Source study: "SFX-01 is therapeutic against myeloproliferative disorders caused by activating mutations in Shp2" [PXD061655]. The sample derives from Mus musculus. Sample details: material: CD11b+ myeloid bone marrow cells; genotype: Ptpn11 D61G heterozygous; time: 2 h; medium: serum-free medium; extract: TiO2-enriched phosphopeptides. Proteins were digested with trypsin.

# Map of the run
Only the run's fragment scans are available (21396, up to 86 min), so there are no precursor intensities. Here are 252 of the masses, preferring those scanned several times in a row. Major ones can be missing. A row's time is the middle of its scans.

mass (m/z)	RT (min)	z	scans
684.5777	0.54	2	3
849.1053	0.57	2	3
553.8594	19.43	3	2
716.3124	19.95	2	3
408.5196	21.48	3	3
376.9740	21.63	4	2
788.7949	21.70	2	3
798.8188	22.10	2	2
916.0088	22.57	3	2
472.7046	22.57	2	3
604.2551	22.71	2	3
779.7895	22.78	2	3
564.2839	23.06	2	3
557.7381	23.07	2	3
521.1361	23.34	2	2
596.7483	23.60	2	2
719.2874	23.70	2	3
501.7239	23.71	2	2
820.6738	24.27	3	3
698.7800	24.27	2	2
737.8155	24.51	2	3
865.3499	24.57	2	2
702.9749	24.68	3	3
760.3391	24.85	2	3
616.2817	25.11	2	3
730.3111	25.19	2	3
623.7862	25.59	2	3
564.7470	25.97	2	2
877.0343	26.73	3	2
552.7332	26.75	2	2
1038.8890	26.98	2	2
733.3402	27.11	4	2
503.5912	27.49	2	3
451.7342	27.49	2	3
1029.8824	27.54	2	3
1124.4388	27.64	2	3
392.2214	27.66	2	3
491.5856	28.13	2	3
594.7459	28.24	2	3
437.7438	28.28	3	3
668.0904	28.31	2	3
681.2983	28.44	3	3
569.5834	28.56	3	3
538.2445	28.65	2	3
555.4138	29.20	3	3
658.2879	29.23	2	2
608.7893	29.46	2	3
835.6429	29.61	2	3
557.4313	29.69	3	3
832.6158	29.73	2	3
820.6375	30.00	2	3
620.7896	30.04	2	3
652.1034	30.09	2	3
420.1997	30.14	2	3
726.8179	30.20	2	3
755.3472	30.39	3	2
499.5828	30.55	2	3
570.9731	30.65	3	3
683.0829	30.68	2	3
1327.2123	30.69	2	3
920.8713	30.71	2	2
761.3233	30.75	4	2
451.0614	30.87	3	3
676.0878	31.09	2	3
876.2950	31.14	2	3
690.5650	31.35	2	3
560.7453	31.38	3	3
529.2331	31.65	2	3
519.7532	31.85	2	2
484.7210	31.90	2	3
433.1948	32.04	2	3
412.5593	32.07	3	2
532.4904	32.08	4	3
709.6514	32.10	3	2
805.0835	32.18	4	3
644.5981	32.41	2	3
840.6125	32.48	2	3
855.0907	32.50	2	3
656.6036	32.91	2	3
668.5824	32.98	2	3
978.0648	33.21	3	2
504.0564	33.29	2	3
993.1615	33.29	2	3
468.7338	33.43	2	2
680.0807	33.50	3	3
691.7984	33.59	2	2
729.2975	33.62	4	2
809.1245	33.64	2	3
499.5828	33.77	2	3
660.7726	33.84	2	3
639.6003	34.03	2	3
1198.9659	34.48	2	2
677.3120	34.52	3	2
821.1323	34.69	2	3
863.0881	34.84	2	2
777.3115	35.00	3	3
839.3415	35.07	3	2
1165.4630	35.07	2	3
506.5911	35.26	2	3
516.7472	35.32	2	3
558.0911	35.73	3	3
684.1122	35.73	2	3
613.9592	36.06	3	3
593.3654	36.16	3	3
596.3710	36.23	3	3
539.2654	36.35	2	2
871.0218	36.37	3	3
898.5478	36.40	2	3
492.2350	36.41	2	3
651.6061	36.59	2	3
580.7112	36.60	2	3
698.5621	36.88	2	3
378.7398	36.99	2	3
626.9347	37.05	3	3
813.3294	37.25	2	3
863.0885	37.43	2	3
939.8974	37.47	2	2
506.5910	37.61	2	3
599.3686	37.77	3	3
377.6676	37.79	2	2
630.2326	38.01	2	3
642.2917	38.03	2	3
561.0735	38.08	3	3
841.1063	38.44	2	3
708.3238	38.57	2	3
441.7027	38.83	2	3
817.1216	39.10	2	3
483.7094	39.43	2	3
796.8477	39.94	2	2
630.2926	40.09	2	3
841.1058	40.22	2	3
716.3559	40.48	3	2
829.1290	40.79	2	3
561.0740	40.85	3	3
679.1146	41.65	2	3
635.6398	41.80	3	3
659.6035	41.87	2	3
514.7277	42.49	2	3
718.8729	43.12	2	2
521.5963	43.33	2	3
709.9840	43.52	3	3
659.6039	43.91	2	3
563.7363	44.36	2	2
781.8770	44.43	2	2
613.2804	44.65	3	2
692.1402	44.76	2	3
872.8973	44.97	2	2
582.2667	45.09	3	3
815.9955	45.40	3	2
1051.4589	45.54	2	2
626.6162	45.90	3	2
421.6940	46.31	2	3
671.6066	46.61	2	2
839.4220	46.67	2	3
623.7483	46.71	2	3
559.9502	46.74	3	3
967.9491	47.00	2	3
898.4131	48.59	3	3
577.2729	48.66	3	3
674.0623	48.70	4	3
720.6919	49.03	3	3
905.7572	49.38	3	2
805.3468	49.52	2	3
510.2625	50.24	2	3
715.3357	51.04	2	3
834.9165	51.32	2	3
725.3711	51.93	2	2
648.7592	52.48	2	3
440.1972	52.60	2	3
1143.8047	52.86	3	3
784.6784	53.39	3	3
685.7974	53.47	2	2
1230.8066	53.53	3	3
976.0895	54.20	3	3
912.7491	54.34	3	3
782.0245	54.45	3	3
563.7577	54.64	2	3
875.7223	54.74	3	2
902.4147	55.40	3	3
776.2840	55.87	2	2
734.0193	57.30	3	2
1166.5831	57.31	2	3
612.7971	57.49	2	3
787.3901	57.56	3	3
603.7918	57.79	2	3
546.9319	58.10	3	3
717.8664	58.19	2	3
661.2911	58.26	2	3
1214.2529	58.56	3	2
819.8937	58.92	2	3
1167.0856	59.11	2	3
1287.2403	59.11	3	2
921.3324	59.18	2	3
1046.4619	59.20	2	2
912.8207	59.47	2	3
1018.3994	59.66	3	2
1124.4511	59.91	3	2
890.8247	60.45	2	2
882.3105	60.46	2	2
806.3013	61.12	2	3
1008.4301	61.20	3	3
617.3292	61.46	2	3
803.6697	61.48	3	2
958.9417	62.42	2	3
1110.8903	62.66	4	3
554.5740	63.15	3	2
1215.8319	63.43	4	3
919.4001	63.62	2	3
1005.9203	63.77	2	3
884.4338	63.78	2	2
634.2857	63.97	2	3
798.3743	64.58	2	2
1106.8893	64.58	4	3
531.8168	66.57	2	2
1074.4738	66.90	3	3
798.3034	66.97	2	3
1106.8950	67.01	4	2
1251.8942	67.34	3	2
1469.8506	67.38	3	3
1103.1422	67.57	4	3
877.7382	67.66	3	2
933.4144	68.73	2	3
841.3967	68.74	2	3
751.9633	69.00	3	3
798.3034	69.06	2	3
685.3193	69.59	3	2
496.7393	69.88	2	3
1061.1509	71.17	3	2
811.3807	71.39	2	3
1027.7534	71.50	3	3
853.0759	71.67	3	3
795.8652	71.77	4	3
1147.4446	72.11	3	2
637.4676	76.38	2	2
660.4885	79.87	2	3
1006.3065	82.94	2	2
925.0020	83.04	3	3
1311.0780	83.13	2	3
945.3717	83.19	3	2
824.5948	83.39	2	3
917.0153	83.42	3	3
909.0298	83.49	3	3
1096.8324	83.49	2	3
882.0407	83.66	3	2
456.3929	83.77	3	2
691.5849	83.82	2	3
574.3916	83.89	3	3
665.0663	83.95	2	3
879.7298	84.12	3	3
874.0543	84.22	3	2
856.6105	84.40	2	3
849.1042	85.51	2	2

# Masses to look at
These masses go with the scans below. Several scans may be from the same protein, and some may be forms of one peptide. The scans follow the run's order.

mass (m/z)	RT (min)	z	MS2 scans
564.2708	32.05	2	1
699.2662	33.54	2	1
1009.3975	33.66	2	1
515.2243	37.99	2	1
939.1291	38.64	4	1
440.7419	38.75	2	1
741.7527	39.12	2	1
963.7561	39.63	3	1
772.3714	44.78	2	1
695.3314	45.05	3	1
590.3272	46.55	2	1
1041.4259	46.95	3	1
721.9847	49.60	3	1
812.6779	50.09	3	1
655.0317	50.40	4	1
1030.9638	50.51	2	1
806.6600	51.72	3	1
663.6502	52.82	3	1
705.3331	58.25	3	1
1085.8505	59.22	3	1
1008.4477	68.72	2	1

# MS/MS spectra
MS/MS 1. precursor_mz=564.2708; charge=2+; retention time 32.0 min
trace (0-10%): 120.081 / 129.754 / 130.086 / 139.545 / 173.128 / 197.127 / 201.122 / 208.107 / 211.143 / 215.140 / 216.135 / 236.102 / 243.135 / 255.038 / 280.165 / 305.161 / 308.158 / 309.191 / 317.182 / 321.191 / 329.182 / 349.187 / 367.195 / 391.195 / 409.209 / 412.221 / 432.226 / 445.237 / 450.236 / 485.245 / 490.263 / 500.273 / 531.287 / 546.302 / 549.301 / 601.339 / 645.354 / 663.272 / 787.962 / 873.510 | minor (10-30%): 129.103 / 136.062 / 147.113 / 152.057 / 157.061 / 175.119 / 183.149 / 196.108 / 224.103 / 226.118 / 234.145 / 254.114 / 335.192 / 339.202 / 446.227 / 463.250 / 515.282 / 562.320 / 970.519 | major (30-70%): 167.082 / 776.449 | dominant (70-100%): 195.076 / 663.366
Annotated peaks:
  147.113 y1+
  234.145 y2+
  335.192 y3+
  463.250 y4+
  562.320 y5+
  663.366 y6+
  776.449 y7+
  873.510 y8+
  255.038 b2+
  129.103 y1-H2O+
  130.086 y1-NH3+
  216.135 y2-H2O+
  317.182 y3-H2O+
  445.237 y4-H2O+
  446.227 y4-NH3+
  645.354 y6-H2O+
  157.061 b2-H3PO4+
  254.114 b3-H3PO4+
  367.195 b4-H3PO4+
  515.282 p-H3PO4++
  173.128 internal-TV-CO
  183.149 internal-PI-CO
  197.127 internal-IT-H2O
  201.122 internal-TV
  211.143 internal-PI
  215.140 internal-IT
  329.182 internal-TVQ
Sequence: SS[Phospho]PITVQTSK, probability 90% / S[Phospho]SPITVQTSK, probability 5%
The fragments leave the site open.
Protein: Integrator complex subunit 12 (Ints12, Q9D168)

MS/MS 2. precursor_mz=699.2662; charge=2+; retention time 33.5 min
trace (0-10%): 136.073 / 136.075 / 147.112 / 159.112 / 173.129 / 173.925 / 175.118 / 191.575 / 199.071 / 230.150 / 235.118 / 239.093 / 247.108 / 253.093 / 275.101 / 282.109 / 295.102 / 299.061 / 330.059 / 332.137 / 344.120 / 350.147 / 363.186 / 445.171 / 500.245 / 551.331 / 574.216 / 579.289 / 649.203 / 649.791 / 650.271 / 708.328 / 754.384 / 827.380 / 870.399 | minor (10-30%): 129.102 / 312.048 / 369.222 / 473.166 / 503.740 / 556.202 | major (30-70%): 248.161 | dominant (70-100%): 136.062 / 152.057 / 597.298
Annotated peaks:
  147.112 y1+
  248.161 y2+
  363.186 y3+
  500.245 y4+
  597.298 y5+
  827.380 y7+
  275.101 b2+
  129.102 y1-H2O+
  230.150 y2-H2O+
  579.289 y5-H2O+
  708.328 y6-H2O+
  344.120 b3-H3PO4+
  473.166 b4-H3PO4+
  574.216 b5-H3PO4+
  247.108 a2+
  650.271 p-H3PO4++
  350.147 internal-PHD
  136.075 Imm-Y
Sequence: [Gln->pyro-Glu]-QYS[Phospho]ETEPHDTK, probability 95% / [Gln->pyro-Glu]-QYSET[Phospho]EPHDTK, probability 5%
The fragments leave the site open.
Protein: Biorientation of chromosomes in cell division protein 1-like 1 (Bod1l, E9Q6J5)

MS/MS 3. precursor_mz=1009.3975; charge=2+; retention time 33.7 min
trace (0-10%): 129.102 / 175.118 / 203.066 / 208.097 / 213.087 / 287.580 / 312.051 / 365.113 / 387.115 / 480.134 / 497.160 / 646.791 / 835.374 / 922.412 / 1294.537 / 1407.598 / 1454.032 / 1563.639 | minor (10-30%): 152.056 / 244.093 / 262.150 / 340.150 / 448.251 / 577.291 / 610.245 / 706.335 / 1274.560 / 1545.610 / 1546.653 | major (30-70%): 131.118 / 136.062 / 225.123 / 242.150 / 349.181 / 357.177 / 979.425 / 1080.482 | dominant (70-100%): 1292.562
Annotated peaks:
  175.118 y1+
  262.150 y2+
  349.181 y3+
  448.251 y4+
  577.291 y5+
  706.335 y6+
  835.374 y7+
  922.412 y8+
  979.425 y9+
  1080.482 y10+
  1292.562 y12+
  646.791 y12++
  1407.598 y13+
  242.150 b2+
  357.177 b3+
  1274.560 y12-H2O+
  1563.639 y15-H3PO4+
  225.123 b2-NH3+
  340.150 b3-NH3+
  203.066 internal-DS
  213.087 internal-DP
  244.093 internal-QD
Sequence: LQDSS[Phospho]DPDTGSEEEVSSR, probability 60% / LQDS[Phospho]SDPDTGSEEEVSSR, probability 35%
The fragments leave the site open.
Protein: Rho guanine nucleotide exchange factor 2 (Arhgef2, Q60875)

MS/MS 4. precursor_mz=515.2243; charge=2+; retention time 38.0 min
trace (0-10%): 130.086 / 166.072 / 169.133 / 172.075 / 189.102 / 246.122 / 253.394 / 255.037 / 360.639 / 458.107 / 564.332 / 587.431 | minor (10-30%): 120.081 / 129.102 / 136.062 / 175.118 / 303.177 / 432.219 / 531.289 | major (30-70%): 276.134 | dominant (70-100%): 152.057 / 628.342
Annotated peaks:
  175.118 y1+
  303.177 y2+
  432.219 y3+
  531.289 y4+
  628.342 y5+
  255.037 b2+
  120.081 Imm-F
Sequence: SS[Phospho]FPVEQR, probability 55% / S[Phospho]SFPVEQR, probability 40%
The fragments leave the site open.
Protein: Serine/threonine-protein kinase SIK2 (Sik2, Q8CFH6)

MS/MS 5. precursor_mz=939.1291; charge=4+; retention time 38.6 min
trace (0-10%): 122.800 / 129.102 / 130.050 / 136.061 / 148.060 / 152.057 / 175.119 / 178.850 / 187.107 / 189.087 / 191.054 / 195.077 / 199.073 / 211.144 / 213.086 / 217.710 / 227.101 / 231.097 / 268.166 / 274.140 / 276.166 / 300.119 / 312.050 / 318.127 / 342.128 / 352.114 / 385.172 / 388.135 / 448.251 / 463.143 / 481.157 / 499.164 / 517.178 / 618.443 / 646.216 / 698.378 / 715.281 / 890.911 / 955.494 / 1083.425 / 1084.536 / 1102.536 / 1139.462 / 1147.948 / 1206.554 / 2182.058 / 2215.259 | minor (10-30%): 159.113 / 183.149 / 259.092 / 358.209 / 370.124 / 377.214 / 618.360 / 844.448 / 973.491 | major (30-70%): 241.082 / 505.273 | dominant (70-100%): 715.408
Annotated peaks:
  175.119 y1+
  276.166 y2+
  377.214 y3+
  448.251 y4+
  505.273 y5+
  618.360 y6+
  715.408 y7+
  358.209 y7++
  844.448 y8+
  973.491 y9+
  1102.536 y10+
  1083.425 y27+++
  187.107 b2+
  274.140 b3+
  1206.554 b11+
  698.378 y7-NH3+
  1084.536 y10-H2O+
  385.172 b4-H2O+
  159.113 a2+
  183.149 internal-PL-CO
  189.087 internal-TS
  211.144 internal-PL
  213.086 internal-ET-H2O
  227.101 internal-EP
  231.097 internal-ET
  241.082 internal-EE-H2O
  259.092 internal-EE
  268.166 internal-PLG
  300.119 internal-SET-H2O
  318.127 internal-SET
  370.124 internal-EEE-H2O
  388.135 internal-EEE
  517.178 internal-EEEE
Sequence: SVSETSEDKKDEES[Phospho]DEEEEEEEEEEPLGATTR isolated at M+2, probability 75% / SVSETS[Phospho]EDKKDEESDEEEEEEEEEEPLGATTR isolated at M+2, probability 10% / other, probability 15%
The fragments leave the site open.
Protein: Biorientation of chromosomes in cell division protein 1-like 1 (Bod1l, E9Q6J5)

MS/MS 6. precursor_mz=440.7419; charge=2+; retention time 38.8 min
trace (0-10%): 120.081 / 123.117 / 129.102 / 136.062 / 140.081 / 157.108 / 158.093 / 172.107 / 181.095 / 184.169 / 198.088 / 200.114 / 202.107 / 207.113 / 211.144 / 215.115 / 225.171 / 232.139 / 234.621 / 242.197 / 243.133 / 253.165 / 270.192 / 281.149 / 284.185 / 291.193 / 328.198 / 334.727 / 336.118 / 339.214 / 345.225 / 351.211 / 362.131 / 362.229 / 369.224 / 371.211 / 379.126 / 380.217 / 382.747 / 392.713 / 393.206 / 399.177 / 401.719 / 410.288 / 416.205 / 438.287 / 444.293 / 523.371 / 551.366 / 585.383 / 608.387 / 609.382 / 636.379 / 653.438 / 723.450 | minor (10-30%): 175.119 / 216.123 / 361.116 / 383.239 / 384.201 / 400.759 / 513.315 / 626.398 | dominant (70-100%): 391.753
Annotated peaks:
  175.119 y1+
  232.139 y2+
  345.225 y3+
  444.293 y4+
  270.192 b2+
  157.108 y1-H2O+
  158.093 y1-NH3+
  215.115 y2-NH3+
  328.198 y3-NH3+
  513.315 y5-H3PO4+
  626.398 y6-H3PO4+
  253.165 b2-NH3+
  339.214 b3-H3PO4+
  438.287 b4-H3PO4+
  551.366 b5-H3PO4+
  608.387 b6-H3PO4+
  242.197 a2+
  391.753 p-H3PO4++
Sequence: RLS[Phospho]VLGR, probability 95%
Protein: Biorientation of chromosomes in cell division protein 1-like 1 (Bod1l, E9Q6J5) (or a close relative)

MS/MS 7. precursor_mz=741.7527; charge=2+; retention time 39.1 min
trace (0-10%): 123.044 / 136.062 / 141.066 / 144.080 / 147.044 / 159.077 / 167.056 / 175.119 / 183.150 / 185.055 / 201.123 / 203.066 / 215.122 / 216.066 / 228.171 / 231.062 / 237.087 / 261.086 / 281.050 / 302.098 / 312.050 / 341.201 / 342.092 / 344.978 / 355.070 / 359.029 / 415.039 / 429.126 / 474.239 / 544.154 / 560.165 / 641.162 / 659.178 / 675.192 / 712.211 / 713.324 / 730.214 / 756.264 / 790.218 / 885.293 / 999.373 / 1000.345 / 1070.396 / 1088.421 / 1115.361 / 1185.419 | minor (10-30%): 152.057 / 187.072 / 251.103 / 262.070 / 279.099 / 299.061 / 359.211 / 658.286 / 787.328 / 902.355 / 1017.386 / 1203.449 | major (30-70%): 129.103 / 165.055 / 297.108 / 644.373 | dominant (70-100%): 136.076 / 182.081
Annotated peaks:
  182.081 y1+
  297.108 y2+
  228.171 b2+
  359.211 b3+
  474.239 b4+
  756.264 b6+
  1000.345 b8+
  1115.361 b9+
  279.099 y2-H2O+
  341.201 b3-H2O+
  658.286 b6-H3PO4+
  787.328 b7-H3PO4+
  902.355 b8-H3PO4+
  1017.386 b9-H3PO4+
  1088.421 b10-H3PO4+
  1203.449 b11-H3PO4+
  159.077 internal-DA-CO
  187.072 internal-DA
  203.066 internal-DD-CO
  231.062 internal-DD
  302.098 internal-DDA
  136.076 Imm-Y
Sequence: KVMDS[Phospho]DEDDADY, probability 99%
Protein: Programmed cell death protein 5 (Pdcd5, P56812)

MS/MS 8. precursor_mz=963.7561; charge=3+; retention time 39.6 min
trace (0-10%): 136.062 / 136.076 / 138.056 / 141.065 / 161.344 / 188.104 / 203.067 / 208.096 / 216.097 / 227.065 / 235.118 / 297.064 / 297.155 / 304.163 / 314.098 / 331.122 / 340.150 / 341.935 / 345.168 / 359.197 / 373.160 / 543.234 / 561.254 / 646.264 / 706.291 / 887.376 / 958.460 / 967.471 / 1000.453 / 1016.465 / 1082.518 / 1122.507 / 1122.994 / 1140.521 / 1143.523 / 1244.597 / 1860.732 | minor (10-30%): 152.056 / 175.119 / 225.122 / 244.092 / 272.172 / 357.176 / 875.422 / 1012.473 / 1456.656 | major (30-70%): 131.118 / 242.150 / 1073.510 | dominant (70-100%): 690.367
Annotated peaks:
  175.119 y1+
  272.172 y2+
  690.367 y6+
  1016.465 y18++
  1122.507 y20++
  242.150 b2+
  357.176 b3+
  646.264 b6+
  967.471 y18-H3PO4++
  1073.510 y20-H3PO4++
  225.122 b2-NH3+
  340.150 b3-NH3+
  203.067 internal-DS
  216.097 internal-QD-CO
  235.118 internal-PH
  244.092 internal-QD
  331.122 internal-QDS
Sequence: LQDSSDPDTGSEEEVSSRLS[Phospho]PPHSPR, probability 55% / LQDSSDPDTGSEEEVSS[Phospho]RLSPPHSPR, probability 10% / LQDSSDPDTGSEEEVS[Phospho]SRLSPPHSPR, probability 10% / LQDSSDPDTGS[Phospho]EEEVSSRLSPPHSPR, probability 5% / other, probability 20%
The fragments leave the site open.
Protein: Rho guanine nucleotide exchange factor 2 (Arhgef2, Q60875)

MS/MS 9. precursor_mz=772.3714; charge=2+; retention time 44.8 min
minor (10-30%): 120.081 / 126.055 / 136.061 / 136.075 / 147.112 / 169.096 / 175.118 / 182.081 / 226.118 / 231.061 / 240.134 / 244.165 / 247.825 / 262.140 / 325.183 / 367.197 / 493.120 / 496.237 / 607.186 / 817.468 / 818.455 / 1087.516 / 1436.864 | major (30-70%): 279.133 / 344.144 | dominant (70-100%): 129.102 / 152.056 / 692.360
Annotated peaks:
  147.112 y1+
  262.140 y2+
  496.237 y4+
  692.360 y6+
  1087.516 y10+
  231.061 b2+
  344.144 b3+
  129.102 y1-H2O+
  120.081 Imm-F
Sequence: DDILNGSHPVSFDK, probability 95%
Protein: Talin-1 (Tln1, P26039)

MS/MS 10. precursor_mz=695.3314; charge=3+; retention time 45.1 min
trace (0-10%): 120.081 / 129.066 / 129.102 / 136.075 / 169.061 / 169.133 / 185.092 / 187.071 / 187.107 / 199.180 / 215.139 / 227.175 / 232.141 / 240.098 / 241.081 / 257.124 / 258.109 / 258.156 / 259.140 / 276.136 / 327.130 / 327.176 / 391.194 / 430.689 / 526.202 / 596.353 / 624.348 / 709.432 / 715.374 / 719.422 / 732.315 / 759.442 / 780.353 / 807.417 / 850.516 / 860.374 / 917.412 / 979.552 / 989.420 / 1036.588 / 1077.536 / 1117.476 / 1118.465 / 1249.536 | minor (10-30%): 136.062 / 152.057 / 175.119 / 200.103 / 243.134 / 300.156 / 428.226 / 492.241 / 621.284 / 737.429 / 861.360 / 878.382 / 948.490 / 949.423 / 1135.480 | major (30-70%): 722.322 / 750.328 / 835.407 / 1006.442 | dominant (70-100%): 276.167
Annotated peaks:
  175.119 y1+
  276.167 y2+
  391.194 y3+
  492.241 y4+
  621.284 y5+
  750.328 y6+
  878.382 y7+
  949.423 y8+
  1006.442 y9+
  1135.480 y10+
  258.156 b2+
  526.202 b4+
  722.322 b6+
  835.407 b7+
  948.490 b8+
  1077.536 b9+
  259.140 y2-NH3+
  732.315 y6-H2O+
  860.374 y7-H2O+
  861.360 y7-NH3+
  430.689 y7-H2O++
  989.420 y9-NH3+
  1117.476 y10-H2O+
  1118.465 y10-NH3+
  327.176 b3-H3PO4+
  428.226 b4-H3PO4+
  624.348 b6-H3PO4+
  737.429 b7-H3PO4+
  850.516 b8-H3PO4+
  979.552 b9-H3PO4+
  807.417 a7+
  129.066 internal-GA
  169.061 internal-EG-H2O
  187.071 internal-EG
  199.180 internal-IL-CO
  200.103 internal-AQ
  215.139 internal-LE-CO
  227.175 internal-IL
  240.098 internal-QE-H2O
  243.134 internal-LE
  257.124 internal-GAQ
  258.109 internal-QE
  300.156 internal-LEG
Sequence: RTS[Phospho]TPVILEGAQEETDTR isolated at M+1, probability 55% / RTST[Phospho]PVILEGAQEETDTR isolated at M+1, probability 35% / RT[Phospho]STPVILEGAQEETDTR isolated at M+1, probability 10%
The fragments leave the site open.
Protein: Biorientation of chromosomes in cell division protein 1-like 1 (Bod1l, E9Q6J5)

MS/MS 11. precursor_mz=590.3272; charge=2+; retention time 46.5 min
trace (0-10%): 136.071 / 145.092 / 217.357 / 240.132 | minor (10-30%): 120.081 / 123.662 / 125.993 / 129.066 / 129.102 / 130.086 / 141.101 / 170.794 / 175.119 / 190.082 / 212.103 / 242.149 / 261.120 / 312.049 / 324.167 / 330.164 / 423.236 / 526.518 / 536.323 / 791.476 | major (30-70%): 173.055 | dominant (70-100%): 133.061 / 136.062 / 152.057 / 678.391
Annotated peaks:
  133.061 y1+
  190.082 y2+
  261.120 y3+
  324.167 b3+
  423.236 b4+
  536.323 b5+
  678.391 b7+
  791.476 b8+
  173.055 y2-NH3+
  129.066 internal-AG
  242.149 internal-LQ
Sequence: VSHVLAALQAGN, probability 99%
Protein: Talin-1 (Tln1, P26039)

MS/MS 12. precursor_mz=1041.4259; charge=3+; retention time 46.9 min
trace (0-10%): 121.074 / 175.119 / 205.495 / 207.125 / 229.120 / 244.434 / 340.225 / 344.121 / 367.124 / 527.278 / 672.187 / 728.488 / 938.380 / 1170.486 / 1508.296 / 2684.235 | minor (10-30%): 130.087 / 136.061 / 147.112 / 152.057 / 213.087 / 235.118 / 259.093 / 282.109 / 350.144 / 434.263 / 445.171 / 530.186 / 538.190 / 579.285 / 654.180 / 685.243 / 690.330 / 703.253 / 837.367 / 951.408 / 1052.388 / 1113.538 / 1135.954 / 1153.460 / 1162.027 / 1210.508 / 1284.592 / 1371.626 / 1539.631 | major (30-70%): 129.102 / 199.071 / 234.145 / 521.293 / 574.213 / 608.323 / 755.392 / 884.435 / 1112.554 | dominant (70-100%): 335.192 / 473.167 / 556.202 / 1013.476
Annotated peaks:
  147.112 y1+
  234.145 y2+
  335.192 y3+
  434.263 y4+
  521.293 y5+
  608.323 y6+
  755.392 y7+
  884.435 y8+
  1013.476 y9+
  1112.554 y10+
  1284.592 y12+
  1371.626 y13+
  672.187 b5+
  129.102 y1-H2O+
  130.087 y1-NH3+
  344.121 b3-H3PO4+
  473.167 b4-H3PO4+
  574.213 b5-H3PO4+
  654.180 b5-H2O+
  703.253 b6-H3PO4+
  1052.388 b9-H3PO4+
  1539.631 b13-H3PO4+
  207.125 internal-PH-CO
  229.120 internal-VE
  235.118 internal-PH
  259.093 internal-EE
  350.144 internal-PHD
  579.285 internal-PHDTK
Sequence: [Gln->pyro-Glu]-QYS[Phospho]ETEPHDTKEENSGDVEEFSSVTSK, probability 95%
Protein: Biorientation of chromosomes in cell division protein 1-like 1 (Bod1l, E9Q6J5)

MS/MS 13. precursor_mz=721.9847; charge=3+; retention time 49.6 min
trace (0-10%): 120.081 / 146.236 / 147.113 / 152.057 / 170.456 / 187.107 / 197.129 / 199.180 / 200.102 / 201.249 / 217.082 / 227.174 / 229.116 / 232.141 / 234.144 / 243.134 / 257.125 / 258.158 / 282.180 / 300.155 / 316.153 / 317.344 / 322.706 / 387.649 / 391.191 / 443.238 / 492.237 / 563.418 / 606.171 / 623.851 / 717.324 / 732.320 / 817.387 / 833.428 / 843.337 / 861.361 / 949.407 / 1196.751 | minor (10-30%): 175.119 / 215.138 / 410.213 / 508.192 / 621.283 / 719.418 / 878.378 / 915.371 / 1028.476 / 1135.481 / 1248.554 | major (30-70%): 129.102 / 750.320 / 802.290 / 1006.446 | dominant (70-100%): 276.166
Annotated peaks:
  175.119 y1+
  276.166 y2+
  391.191 y3+
  492.237 y4+
  621.283 y5+
  750.320 y6+
  878.378 y7+
  949.407 y8+
  1006.446 y9+
  1135.481 y10+
  1248.554 y11+
  258.158 b2+
  606.171 b4+
  802.290 b6+
  915.371 b7+
  1028.476 b8+
  732.320 y6-H2O+
  861.361 y7-NH3+
  508.192 b4-H3PO4+
  817.387 b7-H3PO4+
  197.129 internal-PV
  199.180 internal-IL-CO
  200.102 internal-AQ
  215.138 internal-LE-CO
  217.082 internal-TD
  227.174 internal-IL
  243.134 internal-LE
  257.125 internal-GAQ
  300.155 internal-LEG
Sequence: RTS[Phospho]T[Phospho]PVILEGAQEETDTR isolated at M+1, probability 70% / RT[Phospho]ST[Phospho]PVILEGAQEETDTR isolated at M+1, probability 15% / RT[Phospho]S[Phospho]TPVILEGAQEETDTR isolated at M+1, probability 15%
The fragments leave the site open.
Protein: Biorientation of chromosomes in cell division protein 1-like 1 (Bod1l, E9Q6J5)

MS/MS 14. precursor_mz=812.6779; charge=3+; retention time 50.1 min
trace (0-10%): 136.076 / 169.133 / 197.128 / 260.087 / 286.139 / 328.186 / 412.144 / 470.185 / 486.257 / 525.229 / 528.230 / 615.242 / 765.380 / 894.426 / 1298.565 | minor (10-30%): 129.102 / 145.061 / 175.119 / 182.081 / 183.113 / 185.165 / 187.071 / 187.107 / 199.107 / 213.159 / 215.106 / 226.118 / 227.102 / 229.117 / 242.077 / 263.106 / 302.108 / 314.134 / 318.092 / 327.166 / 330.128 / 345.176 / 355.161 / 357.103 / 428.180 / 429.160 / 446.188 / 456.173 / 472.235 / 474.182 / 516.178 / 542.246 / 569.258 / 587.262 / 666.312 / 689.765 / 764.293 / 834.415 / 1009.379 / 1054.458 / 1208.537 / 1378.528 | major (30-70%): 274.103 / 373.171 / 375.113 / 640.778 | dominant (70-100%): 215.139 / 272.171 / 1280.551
Annotated peaks:
  175.119 y1+
  272.171 y2+
  764.293 y6+
  1378.528 y11+
  689.765 y11++
  145.061 b2+
  260.087 b3+
  375.113 b4+
  474.182 b5+
  587.262 b6+
  472.235 y4-H3PO4+
  666.312 y6-H3PO4+
  765.380 y7-H3PO4+
  894.426 y8-H3PO4+
  1054.458 y9-H3PO4+
  1280.551 y11-H3PO4+
  640.778 y11-H3PO4++
  242.077 b3-H2O+
  357.103 b4-H2O+
  456.173 b5-H2O+
  569.258 b6-H2O+
  446.188 a5+
  169.133 internal-VP-CO
  185.165 internal-VL-CO
  187.071 internal-GE
  187.107 internal-VS
  197.128 internal-VP
  199.107 internal-PE-CO
  213.159 internal-VL
  227.102 internal-PE
  229.117 internal-EV
  274.103 internal-SGE
  286.139 internal-GEV
  318.092 internal-SDD
  328.186 internal-DVL
  330.128 internal-DDV
  373.171 internal-VSGE
  516.178 internal-PEC[Carbamidomethyl]E
  615.242 internal-PEC[Carbamidomethyl]EV
Sequence: GSDDVLVSGEVPEC[Carbamidomethyl]EVGHMS[Phospho]PR, probability 99%
Protein: Biorientation of chromosomes in cell division protein 1-like 1 (Bod1l, E9Q6J5)

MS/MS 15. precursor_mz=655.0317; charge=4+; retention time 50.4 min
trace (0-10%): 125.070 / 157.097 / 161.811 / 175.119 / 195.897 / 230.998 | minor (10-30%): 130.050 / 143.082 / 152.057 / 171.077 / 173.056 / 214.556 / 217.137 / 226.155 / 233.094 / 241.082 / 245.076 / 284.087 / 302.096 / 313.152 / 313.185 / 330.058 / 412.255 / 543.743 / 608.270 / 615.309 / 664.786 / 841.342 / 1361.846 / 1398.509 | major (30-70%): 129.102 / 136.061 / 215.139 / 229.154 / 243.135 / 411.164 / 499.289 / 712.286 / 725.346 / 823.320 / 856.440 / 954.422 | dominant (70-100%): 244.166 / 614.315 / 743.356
Annotated peaks:
  244.166 y2+
  411.164 y3+
  712.286 y6+
  841.342 y7+
  954.422 y8+
  543.743 b10++
  608.270 b11++
  129.102 y1-H2O+
  226.155 y2-H2O+
  313.185 y3-H3PO4+
  157.097 y3-H3PO4++
  412.255 y4-H3PO4+
  499.289 y5-H3PO4+
  614.315 y6-H3PO4+
  743.356 y7-H3PO4+
  823.320 y7-H2O+
  856.440 y8-H3PO4+
  313.152 b3-H2O+
  173.056 internal-GD
  215.139 internal-LE-CO
  233.094 internal-TM
  243.135 internal-LE
  245.076 internal-DE
  284.087 internal-EGD-H2O
  302.096 internal-EGD
Sequence: SKDHFGLEGDEESTMLEDSVS[Phospho]PK, probability 90%
Protein: Talin-1 (Tln1, P26039)

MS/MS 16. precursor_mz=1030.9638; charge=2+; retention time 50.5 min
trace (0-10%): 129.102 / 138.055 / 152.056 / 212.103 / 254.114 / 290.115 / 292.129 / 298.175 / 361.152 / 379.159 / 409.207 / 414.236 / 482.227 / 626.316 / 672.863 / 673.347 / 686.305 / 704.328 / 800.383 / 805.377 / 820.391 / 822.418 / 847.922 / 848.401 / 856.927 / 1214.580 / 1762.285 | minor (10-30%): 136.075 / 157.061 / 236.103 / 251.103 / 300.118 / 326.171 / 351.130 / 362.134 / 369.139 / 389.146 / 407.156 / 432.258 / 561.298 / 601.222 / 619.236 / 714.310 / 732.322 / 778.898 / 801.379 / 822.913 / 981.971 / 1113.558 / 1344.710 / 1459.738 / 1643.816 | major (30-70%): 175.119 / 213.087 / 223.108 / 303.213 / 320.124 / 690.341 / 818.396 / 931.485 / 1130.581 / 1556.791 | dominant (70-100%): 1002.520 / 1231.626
Annotated peaks:
  175.119 y1+
  303.213 y2+
  432.258 y3+
  561.298 y4+
  690.341 y5+
  818.396 y6+
  931.485 y7+
  1002.520 y8+
  1130.581 y9+
  1231.626 y10+
  1344.710 y11+
  672.863 y11++
  1459.738 y12+
  1556.791 y13+
  778.898 y13++
  1643.816 y14+
  822.418 y14++
  251.103 b2+
  800.383 y6-H2O+
  801.379 y6-NH3+
  1113.558 y9-NH3+
  856.927 y15-H3PO4++
  320.124 b3-H3PO4+
  407.156 b4-H3PO4+
  619.236 b6-H3PO4+
  732.322 b7-H3PO4+
  223.108 a2+
  981.971 p-H3PO4++
  213.087 internal-PD
  300.118 internal-SPD
  326.171 internal-PDI
  414.236 internal-ITQA
  626.316 internal-PDITQA
  136.075 Imm-Y
Sequence: SYS[Phospho]SPDITQALQEEEKR, probability 95%
Protein: Ubiquitin carboxyl-terminal hydrolase 8 (Usp8, Q80U87)

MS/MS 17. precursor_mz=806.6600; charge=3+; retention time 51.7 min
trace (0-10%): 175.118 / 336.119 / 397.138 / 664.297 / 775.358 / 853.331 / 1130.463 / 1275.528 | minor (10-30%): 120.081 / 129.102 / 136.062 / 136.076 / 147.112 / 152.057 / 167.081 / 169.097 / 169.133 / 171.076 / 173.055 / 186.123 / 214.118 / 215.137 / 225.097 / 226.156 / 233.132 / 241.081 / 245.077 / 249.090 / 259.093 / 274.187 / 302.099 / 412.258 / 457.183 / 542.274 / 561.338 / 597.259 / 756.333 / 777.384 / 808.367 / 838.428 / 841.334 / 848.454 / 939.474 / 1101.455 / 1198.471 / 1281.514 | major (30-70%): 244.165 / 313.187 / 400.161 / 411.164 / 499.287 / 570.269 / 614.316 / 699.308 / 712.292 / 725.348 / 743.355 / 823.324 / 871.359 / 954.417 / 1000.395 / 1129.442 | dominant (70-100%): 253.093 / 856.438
Against scan 15, this peptide measures about 199.14 Da lighter. Shared peaks include scan 15's y2+, y3+, y6+, y7+ and y8+.
Annotated peaks:
  147.112 y1+
  244.165 y2+
  411.164 y3+
  597.259 y5+
  712.292 y6+
  841.334 y7+
  954.417 y8+
  1101.455 y9+
  253.093 b2+
  400.161 b3+
  457.183 b4+
  570.269 b5+
  699.308 b6+
  756.333 b7+
  871.359 b8+
  1000.395 b9+
  1129.442 b10+
  129.102 y1-H2O+
  226.156 y2-H2O+
  313.187 y3-H3PO4+
  412.258 y4-H3PO4+
  499.287 y5-H3PO4+
  614.316 y6-H3PO4+
  743.355 y7-H3PO4+
  823.324 y7-H2O+
  856.438 y8-H3PO4+
  1198.471 b11-H2O+
  225.097 a2+
  542.274 a5+
  173.055 internal-GD
  241.081 internal-EE-H2O
  245.077 internal-DE
  249.090 internal-TM[Oxidation]
  259.093 internal-EE
  302.099 internal-EGD
  120.081 Imm-F
Sequence: DHFGLEGDEESTM[Oxidation]LEDSVS[Phospho]PK, probability 99%
Protein: Talin-1 (Tln1, P26039)

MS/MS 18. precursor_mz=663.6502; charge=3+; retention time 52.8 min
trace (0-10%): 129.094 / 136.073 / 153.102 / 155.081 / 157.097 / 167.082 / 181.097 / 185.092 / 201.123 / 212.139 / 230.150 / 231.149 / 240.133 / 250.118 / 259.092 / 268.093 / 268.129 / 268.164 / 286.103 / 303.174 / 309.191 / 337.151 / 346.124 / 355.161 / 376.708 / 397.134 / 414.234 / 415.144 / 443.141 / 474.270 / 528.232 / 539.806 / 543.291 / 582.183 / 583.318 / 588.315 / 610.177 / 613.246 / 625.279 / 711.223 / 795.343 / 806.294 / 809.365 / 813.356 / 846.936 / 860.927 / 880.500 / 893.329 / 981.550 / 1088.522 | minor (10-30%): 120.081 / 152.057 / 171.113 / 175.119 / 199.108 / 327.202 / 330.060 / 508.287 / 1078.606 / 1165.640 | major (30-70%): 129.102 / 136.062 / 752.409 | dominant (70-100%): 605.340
Annotated peaks:
  175.119 y1+
  508.287 y4+
  605.340 y5+
  303.174 y5++
  752.409 y6+
  376.708 y6++
  880.500 y7+
  981.550 y8+
  1078.606 y9+
  539.806 y9++
  1165.640 y10+
  583.318 y10++
  199.108 b2+
  582.183 b5+
  711.223 b6+
  588.315 y5-NH3+
  846.936 y15-H3PO4++
  181.097 b2-H2O+
  268.129 b3-H3PO4+
  355.161 b4-H3PO4+
  613.246 b6-H3PO4+
  806.294 b7-H2O+
  813.356 b8-H3PO4+
  893.329 b8-H2O+
  171.113 a2+
  155.081 internal-PG
  157.097 internal-SP-CO
  167.082 internal-SP-H2O
  185.092 internal-SP
  201.123 internal-IS
  212.139 internal-TK-H2O
  230.150 internal-TK
  259.092 internal-EE
  268.164 internal-PGL
  309.191 internal-PTK-H2O
  327.202 internal-PTK
  346.124 internal-SEE
  414.234 internal-SPTK
  474.270 internal-PTKF
  610.177 internal-PS[Phospho]SEE
  120.081 Imm-F
Sequence: TPS[Phospho]SEEISPTKFPGLYR, probability 65% / TPSS[Phospho]EEISPTKFPGLYR, probability 30%
The fragments leave the site open.
Protein: RalA-binding protein 1 (Ralbp1, Q62172)

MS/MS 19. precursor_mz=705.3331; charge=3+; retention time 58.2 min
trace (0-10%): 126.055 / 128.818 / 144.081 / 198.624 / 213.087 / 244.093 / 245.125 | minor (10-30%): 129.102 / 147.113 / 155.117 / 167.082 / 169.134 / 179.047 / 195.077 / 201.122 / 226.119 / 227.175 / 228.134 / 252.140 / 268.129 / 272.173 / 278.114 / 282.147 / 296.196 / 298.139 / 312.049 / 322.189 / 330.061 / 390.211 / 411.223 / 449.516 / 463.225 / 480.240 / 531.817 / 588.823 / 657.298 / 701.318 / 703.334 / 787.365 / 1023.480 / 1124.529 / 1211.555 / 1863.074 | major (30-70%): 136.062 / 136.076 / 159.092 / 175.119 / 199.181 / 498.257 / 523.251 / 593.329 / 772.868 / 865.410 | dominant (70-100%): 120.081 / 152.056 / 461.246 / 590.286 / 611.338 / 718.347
Annotated peaks:
  175.119 y1+
  390.211 y3+
  461.246 y4+
  590.286 y5+
  718.347 y6+
  865.410 y7+
  1023.480 y9+
  1124.529 y10+
  1211.555 y11+
  703.334 y13++
  227.175 b2+
  245.125 y2-NH3+
  701.318 y6-NH3+
  296.196 b3-H3PO4+
  411.223 b4-H3PO4+
  498.257 b5-H3PO4+
  611.338 b6-H3PO4+
  199.181 a2+
  201.122 internal-SL
  120.081 Imm-F
Sequence: LLS[Phospho]DSLPPSTGTFQEAQSR, probability 75% / LLSDS[Phospho]LPPSTGTFQEAQSR, probability 20%
The fragments leave the site open.
Protein: Talin-1 (Tln1, P26039)

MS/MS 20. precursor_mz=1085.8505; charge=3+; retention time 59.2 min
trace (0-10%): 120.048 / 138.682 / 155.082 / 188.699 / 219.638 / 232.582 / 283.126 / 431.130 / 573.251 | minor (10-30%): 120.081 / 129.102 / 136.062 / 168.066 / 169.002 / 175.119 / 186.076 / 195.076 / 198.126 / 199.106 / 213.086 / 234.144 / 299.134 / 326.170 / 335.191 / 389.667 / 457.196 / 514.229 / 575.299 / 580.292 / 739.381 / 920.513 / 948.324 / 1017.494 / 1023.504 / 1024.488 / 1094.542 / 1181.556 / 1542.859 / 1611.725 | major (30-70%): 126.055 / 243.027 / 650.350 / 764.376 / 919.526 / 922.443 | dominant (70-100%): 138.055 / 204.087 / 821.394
Annotated peaks:
  234.144 y2+
  335.191 y3+
  580.292 y6+
  764.376 y8+
  821.394 y9+
  922.443 y10+
  1023.504 y11+
  1094.542 y12+
  1181.556 y13+
  1017.494 b10+
  919.526 b10-H3PO4+
  129.102 a2+
  299.134 internal-PGGS
Sequence: VGLPS[Phospho]PSSLVPGGSSQLSGNGNSATTGPSGSTTSK isolated at M+2, probability 45% / VGLPS[Phospho]PSSLVPGGSSQLSGN[Deamidated]GNSATTGPSGSTTSK isolated at M+1, probability 15% / VGLPSPSS[Phospho]LVPGGSSQLSGNGNSATTGPSGSTTSK isolated at M+2, probability 15% / VGLPSPS[Phospho]SLVPGGSSQLSGNGNSATTGPSGSTTSK isolated at M+2, probability 10% / other, probability 15%
Protein: Integrator complex subunit 12 (Ints12, Q9D168)

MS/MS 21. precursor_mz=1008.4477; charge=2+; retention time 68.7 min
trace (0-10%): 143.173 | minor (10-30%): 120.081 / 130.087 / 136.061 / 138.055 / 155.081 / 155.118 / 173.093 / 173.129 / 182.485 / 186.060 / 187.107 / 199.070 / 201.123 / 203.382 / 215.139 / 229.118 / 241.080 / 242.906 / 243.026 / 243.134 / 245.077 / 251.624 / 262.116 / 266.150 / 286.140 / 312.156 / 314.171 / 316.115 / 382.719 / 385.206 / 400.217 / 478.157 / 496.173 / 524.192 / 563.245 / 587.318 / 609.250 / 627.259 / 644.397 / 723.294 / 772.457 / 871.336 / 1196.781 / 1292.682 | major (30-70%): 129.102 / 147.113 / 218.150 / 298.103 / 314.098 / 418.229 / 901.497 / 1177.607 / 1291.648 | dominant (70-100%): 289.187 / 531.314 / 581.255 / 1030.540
Annotated peaks:
  147.113 y1+
  218.150 y2+
  289.187 y3+
  418.229 y4+
  531.314 y5+
  644.397 y6+
  772.457 y7+
  901.497 y8+
  1030.540 y9+
  1177.607 y10+
  1291.648 y11+
  316.115 b3+
  129.102 y1-H2O+
  130.087 y1-NH3+
  201.123 y2-NH3+
  400.217 y4-H2O+
  298.103 b3-H2O+
  627.259 b6-H3PO4+
  173.093 a2+
  215.139 internal-LE-CO
  243.134 internal-LE
  245.077 internal-DE
  262.116 internal-NF
  314.171 internal-LEA
  385.206 internal-LEAA
  120.081 Imm-F
Sequence: EADES[Phospho]LNFEEQILEAAK, probability 99%
Protein: Talin-1 (Tln1, P26039)

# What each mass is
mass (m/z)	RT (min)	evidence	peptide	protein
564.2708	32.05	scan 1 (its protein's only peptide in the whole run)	SS[Phospho]PITVQTSK (site uncertain)	Ints12 (rests on one peptide)
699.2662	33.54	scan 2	[Gln->pyro-Glu]-QYS[Phospho]ETEPHDTK (site uncertain)	Bod1l
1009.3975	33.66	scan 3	LQDSS[Phospho]DPDTGSEEEVSSR (site uncertain)	Arhgef2
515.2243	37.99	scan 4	SS[Phospho]FPVEQR (site uncertain)	Sik2
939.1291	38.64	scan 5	SVSETSEDKKDEES[Phospho]DEEEEEEEEEEPLGATTR isolated at M+2 (site uncertain)	Bod1l
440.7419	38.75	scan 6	RLS[Phospho]VLGR	Bod1l (or a close relative)
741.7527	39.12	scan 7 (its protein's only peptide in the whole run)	KVMDS[Phospho]DEDDADY	Pdcd5 (rests on one peptide)
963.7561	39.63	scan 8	LQDSSDPDTGSEEEVSSRLS[Phospho]PPHSPR (site uncertain)	Arhgef2
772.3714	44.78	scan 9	DDILNGSHPVSFDK	Tln1
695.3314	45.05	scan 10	RTS[Phospho]TPVILEGAQEETDTR isolated at M+1 (site uncertain)	Bod1l
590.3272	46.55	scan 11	VSHVLAALQAGN	Tln1
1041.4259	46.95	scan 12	[Gln->pyro-Glu]-QYS[Phospho]ETEPHDTKEENSGDVEEFSSVTSK	Bod1l
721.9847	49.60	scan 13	RTS[Phospho]T[Phospho]PVILEGAQEETDTR isolated at M+1 (site uncertain)	Bod1l
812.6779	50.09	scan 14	GSDDVLVSGEVPEC[Carbamidomethyl]EVGHMS[Phospho]PR	Bod1l
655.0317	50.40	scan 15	SKDHFGLEGDEESTMLEDSVS[Phospho]PK	Tln1
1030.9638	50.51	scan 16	SYS[Phospho]SPDITQALQEEEKR	Usp8
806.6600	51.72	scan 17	DHFGLEGDEESTM[Oxidation]LEDSVS[Phospho]PK	Tln1
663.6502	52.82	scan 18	TPS[Phospho]SEEISPTKFPGLYR (site uncertain)	Ralbp1
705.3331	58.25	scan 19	LLS[Phospho]DSLPPSTGTFQEAQSR (site uncertain)	Tln1
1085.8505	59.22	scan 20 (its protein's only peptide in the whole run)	VGLPS[Phospho]PSSLVPGGSSQLSGNGNSATTGPSGSTTSK isolated at M+2 (modification uncertain)	Ints12 (rests on one peptide)
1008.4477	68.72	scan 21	EADES[Phospho]LNFEEQILEAAK	Tln1

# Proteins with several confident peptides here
- Scans 1 and 20: 2 peptides of Integrator complex subunit 12 (Ints12, Q9D168). These scans cover residues 126-135 and 384-418 of its 461 residues.
- Scans 2, 5, 6, 10, 12, 13 and 14: 6 peptides of Biorientation of chromosomes in cell division protein 1-like 1 (Bod1l, E9Q6J5). These scans cover residues 654-671, 793-799, 1982-2003, 2737-2763 and 2907-2938 of its 3032 residues. 1 of the peptides could also come from a close relative.
- Scans 3 and 8: 2 peptides of Rho guanine nucleotide exchange factor 2 (Arhgef2, Q60875). These scans cover residues 936-961 of its 985 residues.
- Scans 9, 11, 15, 17, 19 and 21: 6 peptides of Talin-1 (Tln1, P26039). These scans cover residues 221-234, 405-427, 1223-1241, 1961-1972 and 2334-2350 of its 2541 residues.